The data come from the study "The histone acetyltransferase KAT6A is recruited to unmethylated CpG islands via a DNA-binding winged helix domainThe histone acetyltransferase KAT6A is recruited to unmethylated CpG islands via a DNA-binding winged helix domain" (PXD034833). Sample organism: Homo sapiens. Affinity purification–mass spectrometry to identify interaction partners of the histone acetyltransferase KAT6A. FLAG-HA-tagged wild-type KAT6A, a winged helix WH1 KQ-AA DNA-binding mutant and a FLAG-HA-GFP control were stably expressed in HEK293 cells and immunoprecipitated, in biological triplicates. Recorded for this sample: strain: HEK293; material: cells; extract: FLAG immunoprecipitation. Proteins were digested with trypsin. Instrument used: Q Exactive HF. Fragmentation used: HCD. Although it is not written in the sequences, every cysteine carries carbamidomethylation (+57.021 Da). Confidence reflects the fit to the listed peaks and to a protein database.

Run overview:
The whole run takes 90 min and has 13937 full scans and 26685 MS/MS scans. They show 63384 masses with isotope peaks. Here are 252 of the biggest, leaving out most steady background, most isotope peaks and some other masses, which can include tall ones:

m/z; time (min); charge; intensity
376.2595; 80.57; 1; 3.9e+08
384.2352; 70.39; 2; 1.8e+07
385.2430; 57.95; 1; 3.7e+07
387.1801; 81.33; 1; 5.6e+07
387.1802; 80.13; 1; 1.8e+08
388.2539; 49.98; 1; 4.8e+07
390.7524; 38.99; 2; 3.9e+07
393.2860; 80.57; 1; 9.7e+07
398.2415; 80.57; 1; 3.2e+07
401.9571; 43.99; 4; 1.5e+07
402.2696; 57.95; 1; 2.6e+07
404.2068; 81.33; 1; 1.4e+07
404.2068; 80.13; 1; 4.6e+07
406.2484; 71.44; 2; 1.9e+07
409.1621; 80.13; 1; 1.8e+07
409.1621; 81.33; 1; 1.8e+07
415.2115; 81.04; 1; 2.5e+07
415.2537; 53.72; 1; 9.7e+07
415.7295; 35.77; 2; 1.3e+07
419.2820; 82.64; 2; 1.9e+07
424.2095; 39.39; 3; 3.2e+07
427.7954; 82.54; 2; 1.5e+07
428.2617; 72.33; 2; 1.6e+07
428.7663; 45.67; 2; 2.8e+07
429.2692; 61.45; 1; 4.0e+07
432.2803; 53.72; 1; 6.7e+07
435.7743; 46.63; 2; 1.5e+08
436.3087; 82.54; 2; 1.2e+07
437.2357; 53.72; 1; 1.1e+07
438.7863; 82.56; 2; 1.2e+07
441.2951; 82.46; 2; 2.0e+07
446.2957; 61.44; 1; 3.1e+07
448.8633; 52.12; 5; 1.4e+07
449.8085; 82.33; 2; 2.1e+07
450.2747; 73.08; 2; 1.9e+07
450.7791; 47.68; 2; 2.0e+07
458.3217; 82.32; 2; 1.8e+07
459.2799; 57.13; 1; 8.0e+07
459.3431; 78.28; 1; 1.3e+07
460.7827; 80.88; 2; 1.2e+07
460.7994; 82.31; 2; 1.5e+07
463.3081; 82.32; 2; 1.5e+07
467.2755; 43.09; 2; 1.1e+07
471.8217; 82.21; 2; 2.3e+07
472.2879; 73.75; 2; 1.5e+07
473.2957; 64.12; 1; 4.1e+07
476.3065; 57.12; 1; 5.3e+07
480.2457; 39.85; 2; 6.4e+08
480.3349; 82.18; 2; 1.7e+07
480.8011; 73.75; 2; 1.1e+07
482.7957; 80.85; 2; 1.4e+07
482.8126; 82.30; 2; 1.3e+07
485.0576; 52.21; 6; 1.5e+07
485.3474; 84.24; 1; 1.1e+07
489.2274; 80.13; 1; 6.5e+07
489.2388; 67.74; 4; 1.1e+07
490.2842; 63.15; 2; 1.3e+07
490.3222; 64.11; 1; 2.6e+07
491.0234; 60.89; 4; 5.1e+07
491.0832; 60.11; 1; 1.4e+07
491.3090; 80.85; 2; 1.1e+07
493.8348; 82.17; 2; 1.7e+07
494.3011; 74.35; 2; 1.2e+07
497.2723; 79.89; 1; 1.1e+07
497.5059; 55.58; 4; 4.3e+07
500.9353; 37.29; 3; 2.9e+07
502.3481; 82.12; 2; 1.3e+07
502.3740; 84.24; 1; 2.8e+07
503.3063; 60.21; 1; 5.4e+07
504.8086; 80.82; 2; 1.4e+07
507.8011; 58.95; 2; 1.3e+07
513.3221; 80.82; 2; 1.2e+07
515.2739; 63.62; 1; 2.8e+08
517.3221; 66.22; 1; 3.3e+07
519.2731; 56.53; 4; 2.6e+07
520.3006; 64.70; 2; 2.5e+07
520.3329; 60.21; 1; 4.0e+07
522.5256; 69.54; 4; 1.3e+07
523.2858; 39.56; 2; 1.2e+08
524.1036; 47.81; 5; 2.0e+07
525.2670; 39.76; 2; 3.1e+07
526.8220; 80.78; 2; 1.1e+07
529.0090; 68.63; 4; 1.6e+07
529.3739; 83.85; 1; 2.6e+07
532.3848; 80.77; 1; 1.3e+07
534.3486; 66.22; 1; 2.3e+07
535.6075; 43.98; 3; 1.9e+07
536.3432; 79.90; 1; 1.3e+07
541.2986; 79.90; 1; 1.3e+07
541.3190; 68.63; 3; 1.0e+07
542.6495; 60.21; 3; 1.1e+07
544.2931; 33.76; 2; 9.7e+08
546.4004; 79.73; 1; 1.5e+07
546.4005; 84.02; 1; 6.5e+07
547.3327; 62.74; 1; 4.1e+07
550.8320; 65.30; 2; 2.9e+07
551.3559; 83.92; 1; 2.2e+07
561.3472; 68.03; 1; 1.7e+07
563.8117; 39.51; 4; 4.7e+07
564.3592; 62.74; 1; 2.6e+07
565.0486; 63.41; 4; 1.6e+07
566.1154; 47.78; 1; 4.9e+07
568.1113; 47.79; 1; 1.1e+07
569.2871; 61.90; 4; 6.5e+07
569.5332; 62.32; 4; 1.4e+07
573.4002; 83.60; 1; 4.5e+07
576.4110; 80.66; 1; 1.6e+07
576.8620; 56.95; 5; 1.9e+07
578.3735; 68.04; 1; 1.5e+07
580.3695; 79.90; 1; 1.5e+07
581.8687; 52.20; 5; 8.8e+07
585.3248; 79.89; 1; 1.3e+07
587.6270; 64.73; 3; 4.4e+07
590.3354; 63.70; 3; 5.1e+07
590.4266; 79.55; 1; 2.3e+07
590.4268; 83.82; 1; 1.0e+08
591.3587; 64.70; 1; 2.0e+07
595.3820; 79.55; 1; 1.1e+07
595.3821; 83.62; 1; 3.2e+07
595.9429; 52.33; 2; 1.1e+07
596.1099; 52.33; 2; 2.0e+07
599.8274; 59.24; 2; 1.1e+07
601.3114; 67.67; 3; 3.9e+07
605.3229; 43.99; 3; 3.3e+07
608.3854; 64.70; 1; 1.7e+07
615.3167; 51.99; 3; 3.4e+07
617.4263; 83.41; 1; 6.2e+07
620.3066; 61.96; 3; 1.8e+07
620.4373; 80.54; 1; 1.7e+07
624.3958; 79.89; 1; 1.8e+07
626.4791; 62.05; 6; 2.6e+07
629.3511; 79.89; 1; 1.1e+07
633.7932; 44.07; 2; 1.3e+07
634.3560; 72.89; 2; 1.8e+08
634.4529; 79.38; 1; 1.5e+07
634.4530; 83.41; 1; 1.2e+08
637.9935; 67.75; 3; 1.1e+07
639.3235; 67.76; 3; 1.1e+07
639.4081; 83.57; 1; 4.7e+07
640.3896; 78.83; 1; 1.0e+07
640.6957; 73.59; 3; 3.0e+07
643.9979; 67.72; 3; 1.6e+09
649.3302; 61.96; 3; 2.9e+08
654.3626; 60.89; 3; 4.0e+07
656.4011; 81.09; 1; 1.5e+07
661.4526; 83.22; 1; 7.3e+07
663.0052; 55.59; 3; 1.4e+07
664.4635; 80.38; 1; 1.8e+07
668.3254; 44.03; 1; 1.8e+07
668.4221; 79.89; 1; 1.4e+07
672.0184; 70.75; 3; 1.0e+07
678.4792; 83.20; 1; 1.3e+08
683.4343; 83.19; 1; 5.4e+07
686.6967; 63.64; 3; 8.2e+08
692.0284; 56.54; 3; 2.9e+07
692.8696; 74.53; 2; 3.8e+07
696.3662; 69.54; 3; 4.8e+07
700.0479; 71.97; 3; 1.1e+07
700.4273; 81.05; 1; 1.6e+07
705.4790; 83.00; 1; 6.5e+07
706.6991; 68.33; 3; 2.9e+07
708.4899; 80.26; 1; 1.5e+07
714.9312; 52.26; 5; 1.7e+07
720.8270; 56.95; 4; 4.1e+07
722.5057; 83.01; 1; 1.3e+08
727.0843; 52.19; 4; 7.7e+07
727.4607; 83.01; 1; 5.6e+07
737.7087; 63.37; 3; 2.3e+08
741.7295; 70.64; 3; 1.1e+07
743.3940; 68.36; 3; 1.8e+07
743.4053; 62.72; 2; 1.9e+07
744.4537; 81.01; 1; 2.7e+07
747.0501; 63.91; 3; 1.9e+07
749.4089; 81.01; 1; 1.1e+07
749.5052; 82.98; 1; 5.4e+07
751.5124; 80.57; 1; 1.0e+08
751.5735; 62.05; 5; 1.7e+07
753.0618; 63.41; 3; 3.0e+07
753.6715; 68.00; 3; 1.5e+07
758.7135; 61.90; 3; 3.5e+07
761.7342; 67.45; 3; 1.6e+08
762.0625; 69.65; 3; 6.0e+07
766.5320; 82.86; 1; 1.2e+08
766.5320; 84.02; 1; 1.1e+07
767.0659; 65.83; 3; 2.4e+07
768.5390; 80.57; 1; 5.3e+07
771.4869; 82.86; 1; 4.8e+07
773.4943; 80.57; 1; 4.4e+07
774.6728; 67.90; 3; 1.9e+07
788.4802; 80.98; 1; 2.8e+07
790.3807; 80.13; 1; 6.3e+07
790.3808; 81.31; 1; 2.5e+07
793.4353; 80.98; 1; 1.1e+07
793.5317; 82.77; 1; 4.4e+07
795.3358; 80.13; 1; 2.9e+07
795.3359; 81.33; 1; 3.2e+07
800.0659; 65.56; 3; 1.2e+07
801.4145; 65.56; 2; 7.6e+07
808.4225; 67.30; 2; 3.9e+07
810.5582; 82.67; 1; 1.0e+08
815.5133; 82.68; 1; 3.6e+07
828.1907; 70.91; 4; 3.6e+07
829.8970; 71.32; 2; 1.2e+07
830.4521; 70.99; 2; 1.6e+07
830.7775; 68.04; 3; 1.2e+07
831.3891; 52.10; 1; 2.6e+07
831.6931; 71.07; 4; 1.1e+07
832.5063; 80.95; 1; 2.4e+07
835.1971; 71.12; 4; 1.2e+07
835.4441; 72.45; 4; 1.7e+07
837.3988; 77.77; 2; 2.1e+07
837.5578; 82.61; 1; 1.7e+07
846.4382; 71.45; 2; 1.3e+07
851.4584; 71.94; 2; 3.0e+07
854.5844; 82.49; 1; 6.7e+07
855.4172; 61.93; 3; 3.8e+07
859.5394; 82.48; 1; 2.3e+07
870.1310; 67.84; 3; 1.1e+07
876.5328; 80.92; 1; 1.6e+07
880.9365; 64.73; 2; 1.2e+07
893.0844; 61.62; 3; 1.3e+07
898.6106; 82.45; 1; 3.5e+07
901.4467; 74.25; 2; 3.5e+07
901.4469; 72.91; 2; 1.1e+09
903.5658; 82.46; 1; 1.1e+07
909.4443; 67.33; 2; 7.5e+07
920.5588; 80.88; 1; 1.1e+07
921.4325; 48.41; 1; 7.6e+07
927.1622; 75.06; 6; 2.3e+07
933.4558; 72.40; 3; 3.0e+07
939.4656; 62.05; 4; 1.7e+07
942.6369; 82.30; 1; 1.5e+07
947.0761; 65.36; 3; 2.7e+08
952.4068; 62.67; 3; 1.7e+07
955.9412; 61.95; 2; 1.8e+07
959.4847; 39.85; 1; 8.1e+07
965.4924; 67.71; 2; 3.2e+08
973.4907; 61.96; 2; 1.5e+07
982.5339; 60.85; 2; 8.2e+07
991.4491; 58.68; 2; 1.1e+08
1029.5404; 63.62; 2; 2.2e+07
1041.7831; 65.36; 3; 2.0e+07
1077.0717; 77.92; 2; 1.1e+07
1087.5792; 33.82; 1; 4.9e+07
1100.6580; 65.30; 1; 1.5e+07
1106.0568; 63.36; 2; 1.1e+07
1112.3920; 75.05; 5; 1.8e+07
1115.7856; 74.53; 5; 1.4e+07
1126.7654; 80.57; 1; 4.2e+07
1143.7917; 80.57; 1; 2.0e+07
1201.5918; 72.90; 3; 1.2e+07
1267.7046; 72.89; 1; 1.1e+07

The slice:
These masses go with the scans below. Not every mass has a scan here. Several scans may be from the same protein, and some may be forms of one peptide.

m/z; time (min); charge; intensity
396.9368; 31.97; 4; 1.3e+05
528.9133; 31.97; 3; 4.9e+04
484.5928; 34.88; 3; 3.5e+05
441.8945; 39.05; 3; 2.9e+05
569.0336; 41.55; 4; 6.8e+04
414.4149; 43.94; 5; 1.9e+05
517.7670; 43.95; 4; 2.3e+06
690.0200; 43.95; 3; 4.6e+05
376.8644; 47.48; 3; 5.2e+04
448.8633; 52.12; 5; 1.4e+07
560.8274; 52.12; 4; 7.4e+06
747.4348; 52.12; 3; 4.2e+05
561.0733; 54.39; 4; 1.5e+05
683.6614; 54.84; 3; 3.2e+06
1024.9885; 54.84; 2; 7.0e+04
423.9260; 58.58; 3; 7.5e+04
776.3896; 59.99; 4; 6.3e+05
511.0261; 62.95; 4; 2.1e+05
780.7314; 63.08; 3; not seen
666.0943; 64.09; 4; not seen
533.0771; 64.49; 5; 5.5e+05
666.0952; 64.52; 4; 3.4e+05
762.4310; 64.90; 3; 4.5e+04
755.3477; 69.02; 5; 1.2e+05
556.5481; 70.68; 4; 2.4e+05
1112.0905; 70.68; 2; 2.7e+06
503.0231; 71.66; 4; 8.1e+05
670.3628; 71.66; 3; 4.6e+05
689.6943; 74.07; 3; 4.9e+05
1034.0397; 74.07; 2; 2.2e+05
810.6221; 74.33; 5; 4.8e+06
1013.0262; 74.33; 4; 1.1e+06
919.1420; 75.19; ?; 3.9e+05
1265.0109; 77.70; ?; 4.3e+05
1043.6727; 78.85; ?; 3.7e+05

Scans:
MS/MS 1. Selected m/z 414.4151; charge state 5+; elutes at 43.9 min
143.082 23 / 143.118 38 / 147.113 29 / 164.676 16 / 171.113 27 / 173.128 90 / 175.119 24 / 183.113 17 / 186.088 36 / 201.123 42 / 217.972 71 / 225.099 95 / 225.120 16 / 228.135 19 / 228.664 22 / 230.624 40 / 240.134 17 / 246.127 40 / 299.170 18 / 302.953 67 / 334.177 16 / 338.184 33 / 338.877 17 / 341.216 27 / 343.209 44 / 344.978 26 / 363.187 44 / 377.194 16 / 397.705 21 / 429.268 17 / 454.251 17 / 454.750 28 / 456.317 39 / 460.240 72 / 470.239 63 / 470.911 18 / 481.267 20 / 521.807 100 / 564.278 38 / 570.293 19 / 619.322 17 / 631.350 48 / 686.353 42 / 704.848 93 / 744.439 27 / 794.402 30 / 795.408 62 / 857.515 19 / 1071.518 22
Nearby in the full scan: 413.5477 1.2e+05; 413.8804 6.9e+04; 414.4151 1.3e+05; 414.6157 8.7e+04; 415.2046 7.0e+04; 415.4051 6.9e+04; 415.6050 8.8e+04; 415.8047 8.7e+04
ID: SHILEQHPHTLDLSPSEK - high, 90%
Ions assigned: [(147.113, "y1"), (363.187, "y3"), (460.240, "y4"), (230.624, "y4^2"), (225.099, "b2"), (338.184, "b3"), (704.848, "b12^2"), (470.239, "b12^3"), (564.278, "int. PHTLD")]

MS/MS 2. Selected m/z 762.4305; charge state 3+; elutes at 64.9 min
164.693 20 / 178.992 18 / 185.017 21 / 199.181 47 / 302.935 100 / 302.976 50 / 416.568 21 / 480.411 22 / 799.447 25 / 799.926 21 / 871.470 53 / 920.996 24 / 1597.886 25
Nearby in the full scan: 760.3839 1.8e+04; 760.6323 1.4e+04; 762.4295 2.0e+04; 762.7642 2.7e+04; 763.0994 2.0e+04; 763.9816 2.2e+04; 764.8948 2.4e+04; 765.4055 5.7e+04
ID: IIAFVGSPVEDNEKDLVKLAK - low, 60%
Ions assigned: [(1597.886, "y14"), (799.447, "y14^2"), (871.470, "y16^2"), (920.996, "y17^2"), (199.181, "a2")]

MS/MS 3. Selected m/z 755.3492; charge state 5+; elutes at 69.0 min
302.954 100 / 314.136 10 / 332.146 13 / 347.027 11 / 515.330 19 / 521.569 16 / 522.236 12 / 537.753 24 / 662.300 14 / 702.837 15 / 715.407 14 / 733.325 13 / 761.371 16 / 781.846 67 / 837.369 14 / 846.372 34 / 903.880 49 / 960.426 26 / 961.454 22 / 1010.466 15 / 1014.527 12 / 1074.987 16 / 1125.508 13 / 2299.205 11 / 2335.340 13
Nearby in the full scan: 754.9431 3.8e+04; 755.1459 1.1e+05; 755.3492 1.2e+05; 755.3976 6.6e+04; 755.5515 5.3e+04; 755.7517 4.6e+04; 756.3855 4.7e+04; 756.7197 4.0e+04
ID: unknown

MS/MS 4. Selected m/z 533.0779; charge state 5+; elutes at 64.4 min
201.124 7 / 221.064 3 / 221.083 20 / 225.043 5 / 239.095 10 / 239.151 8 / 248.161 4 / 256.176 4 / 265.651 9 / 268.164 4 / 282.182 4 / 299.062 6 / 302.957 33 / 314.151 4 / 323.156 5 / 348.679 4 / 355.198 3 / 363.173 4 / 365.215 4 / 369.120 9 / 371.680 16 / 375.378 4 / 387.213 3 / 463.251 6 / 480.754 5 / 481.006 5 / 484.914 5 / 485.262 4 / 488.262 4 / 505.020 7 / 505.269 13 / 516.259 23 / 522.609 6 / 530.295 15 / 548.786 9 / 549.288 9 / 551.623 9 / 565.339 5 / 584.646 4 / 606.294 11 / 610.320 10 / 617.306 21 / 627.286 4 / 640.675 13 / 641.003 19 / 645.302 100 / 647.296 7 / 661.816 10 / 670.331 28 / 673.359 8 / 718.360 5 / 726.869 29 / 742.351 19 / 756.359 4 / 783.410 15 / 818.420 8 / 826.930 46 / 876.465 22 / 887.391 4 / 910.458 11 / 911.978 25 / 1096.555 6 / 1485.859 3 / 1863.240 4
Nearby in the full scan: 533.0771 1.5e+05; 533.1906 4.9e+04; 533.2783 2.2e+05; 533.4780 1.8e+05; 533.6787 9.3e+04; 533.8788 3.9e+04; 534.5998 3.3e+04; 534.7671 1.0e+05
ID: VRMEEPPAVSLLQDWSRHPQGTK - very high, 99%
Ions assigned: [(248.161, "y2"), (530.295, "y5"), (265.651, "y5^2"), (606.294, "y10^2"), (670.331, "y11^2"), (726.869, "y12^2"), (484.914, "y12^3"), (522.609, "y13^3"), (826.930, "y14^2"), (551.623, "y14^3"), (876.465, "y15^2"), (584.646, "y15^3"), (911.978, "y16^2"), (640.675, "y17^3"), (256.176, "b2"), (387.213, "b3"), (516.259, "b4"), (645.302, "b5"), (323.156, "b5^2"), (742.351, "b6"), (371.680, "b6^2"), (910.458, "b8"), (505.269, "b9^2"), (1096.555, "b10"), (548.786, "b10^2"), (783.410, "b14^2"), (661.816, "y11-17^2"), (718.360, "y12-17^2"), (818.420, "y14-17^2"), (239.151, "b2-17"), (627.286, "b5-18"), (314.151, "b5-18^2"), (363.173, "b6-17^2"), (488.262, "a4"), (617.306, "a5"), (201.124, "int. SL"), (268.164, "int. PAV"), (355.198, "int. PAVS"), (565.339, "int. PPAVSL"), (549.288, "b10^2 iso1")]

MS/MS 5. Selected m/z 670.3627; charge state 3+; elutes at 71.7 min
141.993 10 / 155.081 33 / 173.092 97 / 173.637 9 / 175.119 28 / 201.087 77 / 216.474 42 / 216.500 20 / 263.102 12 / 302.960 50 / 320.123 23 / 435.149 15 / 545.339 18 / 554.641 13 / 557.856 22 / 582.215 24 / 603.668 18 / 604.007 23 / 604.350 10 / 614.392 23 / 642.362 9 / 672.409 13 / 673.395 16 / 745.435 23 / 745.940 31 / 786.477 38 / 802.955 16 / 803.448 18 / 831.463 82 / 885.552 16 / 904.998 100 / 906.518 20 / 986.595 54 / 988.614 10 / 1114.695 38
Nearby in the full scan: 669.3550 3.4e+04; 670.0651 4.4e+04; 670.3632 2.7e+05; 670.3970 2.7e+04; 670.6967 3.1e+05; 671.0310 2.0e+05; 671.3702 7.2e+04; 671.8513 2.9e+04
ID: AEFGDFDIKTVLQEIKR - very high, 99%
Ions assigned: [(175.119, "y1"), (545.339, "y4"), (673.395, "y5"), (786.477, "y6"), (885.552, "y7"), (986.595, "y8"), (1114.695, "y9"), (557.856, "y9^2"), (614.392, "y10^2"), (745.435, "y12^2"), (802.955, "y13^2"), (831.463, "y14^2"), (554.641, "y14^3"), (904.998, "y15^2"), (603.668, "y15^3"), (201.087, "b2"), (173.092, "a2"), (263.102, "int. DF"), (320.123, "int. FGD"), (435.149, "int. GDFD"), (604.007, "y15^3 iso1"), (745.940, "y12^2 iso1")]

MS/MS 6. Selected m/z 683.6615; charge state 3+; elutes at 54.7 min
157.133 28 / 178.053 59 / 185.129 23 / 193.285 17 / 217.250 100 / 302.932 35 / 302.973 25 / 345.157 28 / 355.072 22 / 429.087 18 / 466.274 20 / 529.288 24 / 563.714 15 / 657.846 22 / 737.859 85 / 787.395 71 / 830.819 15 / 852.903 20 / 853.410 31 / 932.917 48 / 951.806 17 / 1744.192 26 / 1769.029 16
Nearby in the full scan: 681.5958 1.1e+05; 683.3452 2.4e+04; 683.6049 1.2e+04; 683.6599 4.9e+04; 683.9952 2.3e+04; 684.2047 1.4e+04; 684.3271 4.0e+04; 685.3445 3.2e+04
ID: ALCMVCGAEIRAPSADTAR - high, 90%
Ions assigned: [(529.288, "y10^2"), (657.846, "y13^2"), (737.859, "y14^2"), (787.395, "y15^2"), (852.903, "y16^2"), (932.917, "y17^2"), (185.129, "b2"), (345.157, "b3"), (157.133, "a2"), (853.410, "y16^2 iso1")]

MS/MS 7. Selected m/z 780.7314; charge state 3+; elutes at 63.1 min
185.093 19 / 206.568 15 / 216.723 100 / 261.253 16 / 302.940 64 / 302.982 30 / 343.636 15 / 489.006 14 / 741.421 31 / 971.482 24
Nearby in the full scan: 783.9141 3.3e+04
ID: SPTLYGISHDDLKGDPLLDQR - low, 60%
Ions assigned: [(741.421, "y6"), (971.482, "y17^2"), (185.093, "b2")]

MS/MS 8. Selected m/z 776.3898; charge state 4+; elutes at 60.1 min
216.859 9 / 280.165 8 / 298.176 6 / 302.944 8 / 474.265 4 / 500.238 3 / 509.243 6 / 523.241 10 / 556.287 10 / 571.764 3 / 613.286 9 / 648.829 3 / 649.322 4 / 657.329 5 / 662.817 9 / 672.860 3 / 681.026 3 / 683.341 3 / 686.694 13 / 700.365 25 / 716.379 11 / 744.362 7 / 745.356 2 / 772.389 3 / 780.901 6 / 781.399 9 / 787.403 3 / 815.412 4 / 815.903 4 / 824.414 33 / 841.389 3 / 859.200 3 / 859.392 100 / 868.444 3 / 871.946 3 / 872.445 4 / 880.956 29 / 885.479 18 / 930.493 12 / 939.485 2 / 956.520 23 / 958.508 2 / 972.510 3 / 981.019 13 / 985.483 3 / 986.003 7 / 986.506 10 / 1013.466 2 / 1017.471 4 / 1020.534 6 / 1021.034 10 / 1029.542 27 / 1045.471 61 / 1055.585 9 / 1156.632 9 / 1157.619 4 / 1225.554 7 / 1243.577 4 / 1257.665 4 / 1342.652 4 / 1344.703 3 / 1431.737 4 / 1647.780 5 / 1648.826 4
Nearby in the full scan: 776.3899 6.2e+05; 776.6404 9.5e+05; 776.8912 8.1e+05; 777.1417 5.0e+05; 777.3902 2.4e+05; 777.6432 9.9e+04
ID: RVGAGDTSDWPTVLSESSTTVAGKPEKGNGV - very high, 99%
Ions assigned: [(474.265, "y5"), (700.365, "y7"), (885.479, "y9"), (956.520, "y10"), (1055.585, "y11"), (1156.632, "y12"), (1257.665, "y13"), (1344.703, "y14"), (672.860, "y14^2"), (1431.737, "y15"), (716.379, "y15^2"), (780.901, "y16^2"), (824.414, "y17^2"), (880.956, "y18^2"), (930.493, "y19^2"), (981.019, "y20^2"), (1029.542, "y21^2"), (686.694, "y21^3"), (556.287, "b6"), (657.329, "b7"), (744.362, "b8"), (859.392, "b9"), (1045.471, "b10"), (523.241, "b10^2"), (571.764, "b11^2"), (1243.577, "b12"), (1342.652, "b13"), (683.341, "y7-17"), (868.444, "y9-17"), (939.485, "y10-17"), (772.389, "y16-17^2"), (815.412, "y17-18^2"), (815.903, "y17-17^2"), (871.946, "y18-18^2"), (872.445, "y18-17^2"), (972.510, "y20-17^2"), (1020.534, "y21-18^2"), (1021.034, "y21-17^2"), (841.389, "b9-18"), (1225.554, "b12-18"), (613.286, "b12-18^2"), (662.817, "b13-18^2"), (1017.471, "a10"), (280.165, "int. PTV-18"), (298.176, "int. PTV"), (781.399, "y16^2 iso1")]

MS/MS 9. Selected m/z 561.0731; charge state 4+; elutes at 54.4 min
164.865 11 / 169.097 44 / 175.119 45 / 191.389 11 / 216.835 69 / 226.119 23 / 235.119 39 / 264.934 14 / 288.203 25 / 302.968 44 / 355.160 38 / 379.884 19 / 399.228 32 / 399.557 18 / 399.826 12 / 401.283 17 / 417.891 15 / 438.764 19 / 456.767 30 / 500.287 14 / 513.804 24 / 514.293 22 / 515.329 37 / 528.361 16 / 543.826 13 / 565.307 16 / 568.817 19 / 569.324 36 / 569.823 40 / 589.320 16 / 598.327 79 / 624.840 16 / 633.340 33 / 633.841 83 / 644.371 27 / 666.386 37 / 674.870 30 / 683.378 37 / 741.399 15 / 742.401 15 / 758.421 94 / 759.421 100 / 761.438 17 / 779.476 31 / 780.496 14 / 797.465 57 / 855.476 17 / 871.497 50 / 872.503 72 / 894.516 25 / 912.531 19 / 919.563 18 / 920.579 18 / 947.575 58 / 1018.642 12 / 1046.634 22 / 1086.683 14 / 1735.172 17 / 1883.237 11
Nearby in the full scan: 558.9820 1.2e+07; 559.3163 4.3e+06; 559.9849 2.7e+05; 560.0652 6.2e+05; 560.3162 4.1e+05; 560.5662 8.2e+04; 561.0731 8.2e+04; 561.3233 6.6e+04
ID: GLRPLELPAVPATEPGN[Deamidated]KKPR - high, 85%
Ions assigned: [(175.119, "y1"), (528.361, "y4"), (797.465, "y7"), (399.228, "y7^2"), (598.327, "y11^2"), (683.378, "y13^2"), (666.386, "b6"), (779.476, "b7"), (438.764, "b8^2"), (947.575, "b9"), (1046.634, "b10"), (589.320, "y11-18^2"), (674.870, "y13-17^2"), (1018.642, "a10")]

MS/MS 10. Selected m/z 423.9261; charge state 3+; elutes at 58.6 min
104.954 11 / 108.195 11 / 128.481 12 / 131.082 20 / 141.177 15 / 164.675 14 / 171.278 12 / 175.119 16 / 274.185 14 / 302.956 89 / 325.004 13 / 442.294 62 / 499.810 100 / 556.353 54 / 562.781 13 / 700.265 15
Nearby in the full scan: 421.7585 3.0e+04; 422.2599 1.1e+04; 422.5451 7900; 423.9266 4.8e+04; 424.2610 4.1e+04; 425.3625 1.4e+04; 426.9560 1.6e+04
ID: GTLDLQVIRVR - very high, 99%
Ions assigned: [(175.119, "y1"), (274.185, "y2"), (442.294, "y7^2"), (499.810, "y8^2"), (556.353, "y9^2"), (131.082, "a2")]

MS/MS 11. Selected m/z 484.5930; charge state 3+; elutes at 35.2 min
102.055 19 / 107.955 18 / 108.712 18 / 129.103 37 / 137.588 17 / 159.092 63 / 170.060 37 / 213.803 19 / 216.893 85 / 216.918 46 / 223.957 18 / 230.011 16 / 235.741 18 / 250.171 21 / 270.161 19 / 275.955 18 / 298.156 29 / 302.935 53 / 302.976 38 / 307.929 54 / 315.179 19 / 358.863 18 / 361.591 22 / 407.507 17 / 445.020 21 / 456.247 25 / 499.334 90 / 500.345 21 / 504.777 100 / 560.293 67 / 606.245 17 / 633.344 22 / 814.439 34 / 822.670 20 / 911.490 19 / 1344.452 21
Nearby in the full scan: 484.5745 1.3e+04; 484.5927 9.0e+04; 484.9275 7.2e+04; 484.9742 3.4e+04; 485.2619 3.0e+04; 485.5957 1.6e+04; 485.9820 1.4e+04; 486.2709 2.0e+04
ID: WKEPPGEEPVRK - very high, 99%
Ions assigned: [(499.334, "y4"), (250.171, "y4^2"), (814.439, "y7"), (911.490, "y8"), (456.247, "y8^2"), (504.777, "y9^2"), (633.344, "y11^2"), (315.179, "b2"), (129.103, "y1-18"), (560.293, "y10-18^2"), (298.156, "b2-17"), (102.055, "Imm-E"), (159.092, "Imm-W")]

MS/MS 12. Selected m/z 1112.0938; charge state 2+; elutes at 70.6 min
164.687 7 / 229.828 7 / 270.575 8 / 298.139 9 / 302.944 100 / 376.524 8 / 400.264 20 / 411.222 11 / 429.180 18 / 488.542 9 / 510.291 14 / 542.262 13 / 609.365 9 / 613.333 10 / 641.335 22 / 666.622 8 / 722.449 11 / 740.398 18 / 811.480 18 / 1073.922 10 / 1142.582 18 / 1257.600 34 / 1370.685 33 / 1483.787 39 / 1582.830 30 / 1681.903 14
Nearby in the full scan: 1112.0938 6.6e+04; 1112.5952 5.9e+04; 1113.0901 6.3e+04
ID: MPAEIVVLLDSEDNPSLPKR - high, 90%
Ions assigned: [(400.264, "y3"), (811.480, "y7"), (1142.582, "y10"), (1257.600, "y11"), (1370.685, "y12"), (1483.787, "y13"), (1582.830, "y14"), (1681.903, "y15"), (429.180, "b4"), (542.262, "b5"), (641.335, "b6"), (740.398, "b7"), (613.333, "a6"), (298.139, "int. PAE"), (411.222, "int. PAEI"), (510.291, "int. PAEIV")]

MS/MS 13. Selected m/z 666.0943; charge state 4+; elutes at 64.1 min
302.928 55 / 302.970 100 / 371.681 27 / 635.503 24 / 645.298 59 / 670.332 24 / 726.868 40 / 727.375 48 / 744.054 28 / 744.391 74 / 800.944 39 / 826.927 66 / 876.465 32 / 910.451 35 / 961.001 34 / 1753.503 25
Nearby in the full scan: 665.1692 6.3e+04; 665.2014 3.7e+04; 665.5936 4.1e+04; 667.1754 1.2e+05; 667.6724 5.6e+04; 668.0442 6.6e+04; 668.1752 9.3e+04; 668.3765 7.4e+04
Same neutral mass as scan 4, in a different charge state and at about the same time. Recurring here: that scan's b5, b6^2, b8, y11^2, y12^2, y14^2 and y15^2.
ID: VRMEEPPAVSLLQDWSRHPQGTK - high, 90%
Ions assigned: [(670.332, "y11^2"), (726.868, "y12^2"), (826.927, "y14^2"), (876.465, "y15^2"), (645.298, "b5"), (371.681, "b6^2"), (910.451, "b8"), (727.375, "y12^2 iso1")]

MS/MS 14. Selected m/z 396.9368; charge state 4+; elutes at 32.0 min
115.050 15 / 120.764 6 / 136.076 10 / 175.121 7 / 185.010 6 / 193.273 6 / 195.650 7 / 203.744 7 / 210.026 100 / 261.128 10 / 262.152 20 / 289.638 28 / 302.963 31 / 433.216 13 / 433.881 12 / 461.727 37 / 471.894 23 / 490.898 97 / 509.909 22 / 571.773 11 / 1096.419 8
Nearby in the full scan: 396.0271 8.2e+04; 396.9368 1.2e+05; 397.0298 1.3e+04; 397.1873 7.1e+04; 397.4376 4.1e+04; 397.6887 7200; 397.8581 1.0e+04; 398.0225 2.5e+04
ID: GGGDRGYGGNRFESR - very high, 99%
Ions assigned: [(175.121, "y1"), (262.152, "y2"), (433.216, "y7^2"), (461.727, "y8^2"), (571.773, "y10^2"), (471.894, "y12^3"), (490.898, "y13^3"), (509.909, "y14^3"), (115.050, "b2"), (136.076, "Imm-Y")]

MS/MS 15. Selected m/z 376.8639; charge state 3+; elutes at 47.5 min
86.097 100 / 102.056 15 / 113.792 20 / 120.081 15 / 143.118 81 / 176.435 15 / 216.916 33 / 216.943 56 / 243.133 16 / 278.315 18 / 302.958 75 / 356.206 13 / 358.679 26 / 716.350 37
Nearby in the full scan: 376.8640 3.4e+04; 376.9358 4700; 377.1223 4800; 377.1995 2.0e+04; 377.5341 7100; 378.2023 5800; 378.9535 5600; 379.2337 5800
ID: TIPTFQM[Oxidation]FK - low, 60%
Ions assigned: [(716.350, "y5"), (358.679, "y5^2"), (86.097, "Imm-L/I"), (120.081, "Imm-F")]

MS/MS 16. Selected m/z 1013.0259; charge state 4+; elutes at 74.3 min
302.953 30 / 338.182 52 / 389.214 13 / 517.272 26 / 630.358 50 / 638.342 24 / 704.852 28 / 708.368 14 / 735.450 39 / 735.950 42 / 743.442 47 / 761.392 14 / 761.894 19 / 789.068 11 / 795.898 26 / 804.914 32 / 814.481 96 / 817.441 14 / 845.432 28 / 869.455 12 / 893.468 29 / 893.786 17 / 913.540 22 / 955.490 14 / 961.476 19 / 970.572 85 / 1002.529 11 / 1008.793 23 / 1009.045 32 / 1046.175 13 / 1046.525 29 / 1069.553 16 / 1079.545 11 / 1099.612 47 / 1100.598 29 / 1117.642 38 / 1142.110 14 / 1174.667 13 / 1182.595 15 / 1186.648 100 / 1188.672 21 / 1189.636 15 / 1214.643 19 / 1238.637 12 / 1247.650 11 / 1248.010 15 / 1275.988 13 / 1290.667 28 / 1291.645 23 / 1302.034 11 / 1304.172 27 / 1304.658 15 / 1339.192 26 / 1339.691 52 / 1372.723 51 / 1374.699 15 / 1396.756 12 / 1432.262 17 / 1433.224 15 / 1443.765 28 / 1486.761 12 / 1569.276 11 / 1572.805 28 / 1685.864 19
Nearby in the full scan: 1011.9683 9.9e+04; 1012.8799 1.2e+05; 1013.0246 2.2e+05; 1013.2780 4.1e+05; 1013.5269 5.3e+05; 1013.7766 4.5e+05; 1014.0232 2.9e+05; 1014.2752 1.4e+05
ID: SHILEQHPHTLDLSPSEKSNILEAWSEGVALLQDVR - very high, 99%
Ions assigned: [(389.214, "y3"), (517.272, "y4"), (630.358, "y5"), (743.442, "y6"), (814.481, "y7"), (913.540, "y8"), (970.572, "y9"), (1099.612, "y10"), (1186.648, "y11"), (1372.723, "y12"), (1443.765, "y13"), (1572.805, "y14"), (1685.864, "y15"), (338.182, "b3"), (708.368, "b6"), (845.432, "b7"), (1079.545, "b9"), (704.852, "b12^2"), (761.392, "b13^2"), (804.914, "b14^2"), (961.476, "b17^2"), (1182.595, "b21^2"), (869.455, "b23^3"), (1339.192, "b24^2"), (1046.175, "b28^3"), (638.342, "b11-18^2"), (795.898, "b14-18^2"), (761.894, "b13^2 iso1"), (1339.691, "b24^2 iso1")]

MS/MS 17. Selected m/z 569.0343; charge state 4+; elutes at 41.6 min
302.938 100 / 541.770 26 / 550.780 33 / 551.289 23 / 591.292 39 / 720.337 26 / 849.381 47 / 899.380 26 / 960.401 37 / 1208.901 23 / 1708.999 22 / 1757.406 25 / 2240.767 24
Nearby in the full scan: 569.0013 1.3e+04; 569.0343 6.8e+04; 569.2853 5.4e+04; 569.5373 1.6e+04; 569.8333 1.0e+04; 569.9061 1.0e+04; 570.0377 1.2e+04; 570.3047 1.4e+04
ID: ETDQKKEAVAPVQEESDLEK - low, 60%
Ions assigned: [(591.292, "y5"), (720.337, "y6"), (849.381, "y7"), (550.780, "b10^2"), (960.401, "y8-17"), (541.770, "b10-18^2")]

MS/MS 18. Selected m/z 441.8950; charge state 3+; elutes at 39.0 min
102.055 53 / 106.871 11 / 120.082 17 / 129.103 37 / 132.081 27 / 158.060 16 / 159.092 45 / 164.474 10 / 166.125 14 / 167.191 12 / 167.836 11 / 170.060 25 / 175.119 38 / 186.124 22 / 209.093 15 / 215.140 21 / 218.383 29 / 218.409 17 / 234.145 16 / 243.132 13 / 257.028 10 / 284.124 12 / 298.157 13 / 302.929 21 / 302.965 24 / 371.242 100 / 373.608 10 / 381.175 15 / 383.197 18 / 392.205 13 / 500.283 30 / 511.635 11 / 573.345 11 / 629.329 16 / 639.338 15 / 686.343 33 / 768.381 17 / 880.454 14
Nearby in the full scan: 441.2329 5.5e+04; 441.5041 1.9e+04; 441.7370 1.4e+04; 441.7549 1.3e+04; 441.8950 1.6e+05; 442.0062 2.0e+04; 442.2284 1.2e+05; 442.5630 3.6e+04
Relative to scan 11, this peptide measures about 128.09 Da lighter. Moved by the same mass, divided by the ion's charge: that scan's y4 to 371.242 (y3 here), y4^2 to 186.124 (y3^2 here), y7 to 686.343 (y6 here), y8^2 to 392.205 (y7^2 here).
ID: WKEPPGEEPVR - very high, 99%
Ions assigned: [(175.119, "y1"), (371.242, "y3"), (186.124, "y3^2"), (500.283, "y4"), (629.329, "y5"), (686.343, "y6"), (392.205, "y7^2"), (880.454, "y8"), (383.197, "y7-18^2"), (298.157, "b2-17"), (284.124, "int. PGE"), (381.175, "int. EPPG"), (102.055, "Imm-E"), (159.092, "Imm-W")]

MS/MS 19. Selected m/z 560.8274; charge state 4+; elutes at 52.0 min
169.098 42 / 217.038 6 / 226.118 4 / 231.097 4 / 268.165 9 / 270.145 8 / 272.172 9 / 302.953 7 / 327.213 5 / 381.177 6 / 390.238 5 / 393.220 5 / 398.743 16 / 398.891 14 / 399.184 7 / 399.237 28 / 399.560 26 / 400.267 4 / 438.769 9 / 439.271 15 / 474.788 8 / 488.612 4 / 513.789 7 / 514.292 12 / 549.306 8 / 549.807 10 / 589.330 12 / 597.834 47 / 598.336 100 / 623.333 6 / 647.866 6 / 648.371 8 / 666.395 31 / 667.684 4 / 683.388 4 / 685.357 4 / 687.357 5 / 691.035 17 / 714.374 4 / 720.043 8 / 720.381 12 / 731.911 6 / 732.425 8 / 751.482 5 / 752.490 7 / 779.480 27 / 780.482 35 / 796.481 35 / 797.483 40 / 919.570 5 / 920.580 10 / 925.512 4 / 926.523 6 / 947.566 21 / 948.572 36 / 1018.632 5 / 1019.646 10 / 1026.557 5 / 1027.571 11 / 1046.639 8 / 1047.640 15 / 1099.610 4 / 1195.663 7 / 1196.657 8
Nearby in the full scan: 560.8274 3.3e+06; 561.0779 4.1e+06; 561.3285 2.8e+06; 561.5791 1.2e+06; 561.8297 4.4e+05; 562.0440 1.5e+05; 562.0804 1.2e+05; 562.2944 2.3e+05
Relative to scan 9, the neutral mass is about 0.98 Da lighter. Recurring here: scan 9's b6, b7, b8^2, b9 and b10. Shifted by that mass, divided by the ion's charge: that scan's y7 to 796.481, y7^2 to 398.743, y11^2 to 597.834.
ID: GLRPLELPAVPATEPGNKKPR - very high, 99%
Ions assigned: [(272.172, "y2"), (400.267, "y3"), (796.481, "y7"), (398.743, "y7^2"), (925.512, "y8"), (1026.557, "y9"), (513.789, "y9^2"), (549.306, "y10^2"), (597.834, "y11^2"), (398.891, "y11^3"), (327.213, "b3"), (666.395, "b6"), (779.480, "b7"), (390.238, "b7^2"), (438.769, "b8^2"), (947.566, "b9"), (1046.639, "b10"), (751.482, "a7"), (919.570, "a9"), (268.165, "int. PAV"), (270.145, "int. PAT"), (399.184, "int. PATE"), (549.807, "y10^2 iso1")]

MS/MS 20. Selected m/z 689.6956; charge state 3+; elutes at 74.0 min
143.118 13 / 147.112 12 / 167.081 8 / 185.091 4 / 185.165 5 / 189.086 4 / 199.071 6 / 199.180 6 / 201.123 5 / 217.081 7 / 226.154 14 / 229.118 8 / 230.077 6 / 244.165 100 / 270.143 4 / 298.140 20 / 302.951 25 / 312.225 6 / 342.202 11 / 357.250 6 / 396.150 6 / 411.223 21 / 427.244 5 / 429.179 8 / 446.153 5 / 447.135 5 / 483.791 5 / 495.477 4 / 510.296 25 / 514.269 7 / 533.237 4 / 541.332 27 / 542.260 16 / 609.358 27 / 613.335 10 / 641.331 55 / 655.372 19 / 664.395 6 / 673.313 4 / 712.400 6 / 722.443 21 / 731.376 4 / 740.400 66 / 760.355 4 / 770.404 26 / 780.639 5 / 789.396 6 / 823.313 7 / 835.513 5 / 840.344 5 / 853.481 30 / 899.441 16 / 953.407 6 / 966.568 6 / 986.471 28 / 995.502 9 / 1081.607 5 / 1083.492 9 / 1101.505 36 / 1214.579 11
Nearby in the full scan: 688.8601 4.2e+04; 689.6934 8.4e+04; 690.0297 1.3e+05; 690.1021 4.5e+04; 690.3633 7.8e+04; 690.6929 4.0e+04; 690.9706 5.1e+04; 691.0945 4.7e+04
Relative to scan 12, the neutral mass is about 156.11 Da lighter. Shared peaks include scan 12's b4, b5, b6 and b7. Moved by the same mass: that scan's y7 to 655.372 (y6 here), y10 to 986.471 (y9 here), y11 to 1101.505 (y10 here), y12 to 1214.579 (y11 here).
ID: MPAEIVVLLDSEDNPSLPK - very high, 99%
Ions assigned: [(147.112, "y1"), (244.165, "y2"), (357.250, "y3"), (541.332, "y5"), (655.372, "y6"), (770.404, "y7"), (899.441, "y8"), (986.471, "y9"), (1101.505, "y10"), (1214.579, "y11"), (429.179, "b4"), (542.260, "b5"), (641.331, "b6"), (740.400, "b7"), (853.481, "b8"), (966.568, "b9"), (1081.607, "b10"), (226.154, "y2-18"), (1083.492, "y10-18"), (514.269, "a5"), (613.335, "a6"), (712.400, "a7"), (167.081, "int. PS-18"), (185.091, "int. PS"), (189.086, "int. SE-28"), (199.071, "int. SE-18"), (201.123, "int. SL"), (217.081, "int. SE"), (229.118, "int. LD"), (230.077, "int. DN"), (298.140, "int. PAE"), (312.225, "int. IVV"), (342.202, "int. EIV"), (411.223, "int. PAEI"), (446.153, "int. SEDN"), (447.135, "int. DSED"), (609.358, "int. PAEIVV")]

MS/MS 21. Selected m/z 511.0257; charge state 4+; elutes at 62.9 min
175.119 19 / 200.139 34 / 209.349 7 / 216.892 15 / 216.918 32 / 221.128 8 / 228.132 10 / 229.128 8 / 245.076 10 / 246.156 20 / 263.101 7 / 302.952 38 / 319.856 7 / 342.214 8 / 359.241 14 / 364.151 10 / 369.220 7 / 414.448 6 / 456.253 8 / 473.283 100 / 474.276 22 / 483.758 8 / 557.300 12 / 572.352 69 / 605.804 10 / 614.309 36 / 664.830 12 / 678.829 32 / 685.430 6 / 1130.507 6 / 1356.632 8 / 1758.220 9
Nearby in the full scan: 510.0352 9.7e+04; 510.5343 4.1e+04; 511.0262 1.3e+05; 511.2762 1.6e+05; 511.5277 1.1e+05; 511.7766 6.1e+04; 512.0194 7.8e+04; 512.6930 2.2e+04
ID: NIKHSGNITFDEIVNIAR - high, 90%
Ions assigned: [(175.119, "y1"), (246.156, "y2"), (359.241, "y3"), (473.283, "y4"), (572.352, "y5"), (685.430, "y6"), (228.132, "b2"), (614.309, "b11^2"), (678.829, "b12^2"), (229.128, "y2-17"), (342.214, "y3-17"), (456.253, "y4-17"), (605.804, "b11-17^2"), (200.139, "a2"), (245.076, "int. DE"), (263.101, "int. FD"), (364.151, "int. TFD")]

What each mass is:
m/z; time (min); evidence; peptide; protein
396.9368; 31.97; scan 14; GGGDRGYGGNRFESR; CIRBP
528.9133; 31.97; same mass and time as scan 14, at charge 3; GGGDRGYGGNRFESR; CIRBP
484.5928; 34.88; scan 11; WKEPPGEEPVRK; SPINDOC
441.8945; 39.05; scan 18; WKEPPGEEPVR; SPINDOC
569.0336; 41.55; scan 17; ETDQKKEAVAPVQEESDLEK (uncertain); DYNC1I2, if the peptide is right
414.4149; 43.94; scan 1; SHILEQHPHTLDLSPSEK; SPINDOC
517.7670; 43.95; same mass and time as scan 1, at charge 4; SHILEQHPHTLDLSPSEK; SPINDOC
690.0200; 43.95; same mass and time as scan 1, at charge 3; SHILEQHPHTLDLSPSEK; SPINDOC
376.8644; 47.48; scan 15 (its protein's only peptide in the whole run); TIPTFQM[Oxidation]FK (uncertain); TXNDC8, if the peptide is right (rests on one peptide)
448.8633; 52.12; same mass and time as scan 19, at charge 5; GLRPLELPAVPATEPGNKKPR; SPINDOC
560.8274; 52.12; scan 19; GLRPLELPAVPATEPGNKKPR; SPINDOC
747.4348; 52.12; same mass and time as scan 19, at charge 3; GLRPLELPAVPATEPGNKKPR; SPINDOC
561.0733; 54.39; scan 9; GLRPLELPAVPATEPGN[Deamidated]KKPR; SPINDOC
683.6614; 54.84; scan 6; ALCMVCGAEIRAPSADTAR; SPINDOC
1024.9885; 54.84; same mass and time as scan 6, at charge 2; ALCMVCGAEIRAPSADTAR; SPINDOC
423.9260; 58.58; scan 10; GTLDLQVIRVR; SPINDOC
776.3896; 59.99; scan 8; RVGAGDTSDWPTVLSESSTTVAGKPEKGNGV; SPINDOC
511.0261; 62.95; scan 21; NIKHSGNITFDEIVNIAR; RPL12
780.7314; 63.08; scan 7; SPTLYGISHDDLKGDPLLDQR (uncertain); SNRNP200, if the peptide is right
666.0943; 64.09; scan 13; VRMEEPPAVSLLQDWSRHPQGTK; SPINDOC
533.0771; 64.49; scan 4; VRMEEPPAVSLLQDWSRHPQGTK; SPINDOC
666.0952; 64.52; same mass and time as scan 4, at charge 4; VRMEEPPAVSLLQDWSRHPQGTK; SPINDOC
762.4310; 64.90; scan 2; IIAFVGSPVEDNEKDLVKLAK (uncertain); PSMD4, if the peptide is right
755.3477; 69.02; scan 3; unlabelled; -
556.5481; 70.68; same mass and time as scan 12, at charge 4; MPAEIVVLLDSEDNPSLPKR; SPINDOC
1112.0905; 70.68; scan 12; MPAEIVVLLDSEDNPSLPKR; SPINDOC
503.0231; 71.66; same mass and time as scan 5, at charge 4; AEFGDFDIKTVLQEIKR; PHF6
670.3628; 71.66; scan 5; AEFGDFDIKTVLQEIKR; PHF6
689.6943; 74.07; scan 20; MPAEIVVLLDSEDNPSLPK; SPINDOC
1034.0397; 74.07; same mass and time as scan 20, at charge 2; MPAEIVVLLDSEDNPSLPK; SPINDOC
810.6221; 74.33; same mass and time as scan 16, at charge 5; SHILEQHPHTLDLSPSEKSNILEAWSEGVALLQDVR; SPINDOC
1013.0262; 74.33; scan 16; SHILEQHPHTLDLSPSEKSNILEAWSEGVALLQDVR; SPINDOC
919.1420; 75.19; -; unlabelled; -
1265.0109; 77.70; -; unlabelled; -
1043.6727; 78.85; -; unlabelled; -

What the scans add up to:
- Scans 1, 4, 6, 8, 9, 10, 11, 12, 13, 16, 18, 19 and 20: 11 peptides of Spindlin interactor and repressor of chromatin-binding protein (SPINDOC, Q9BUA3). These scans cover residues 89-143, 171-190, 195-215, 219-230 and 319-381 of its 381 residues.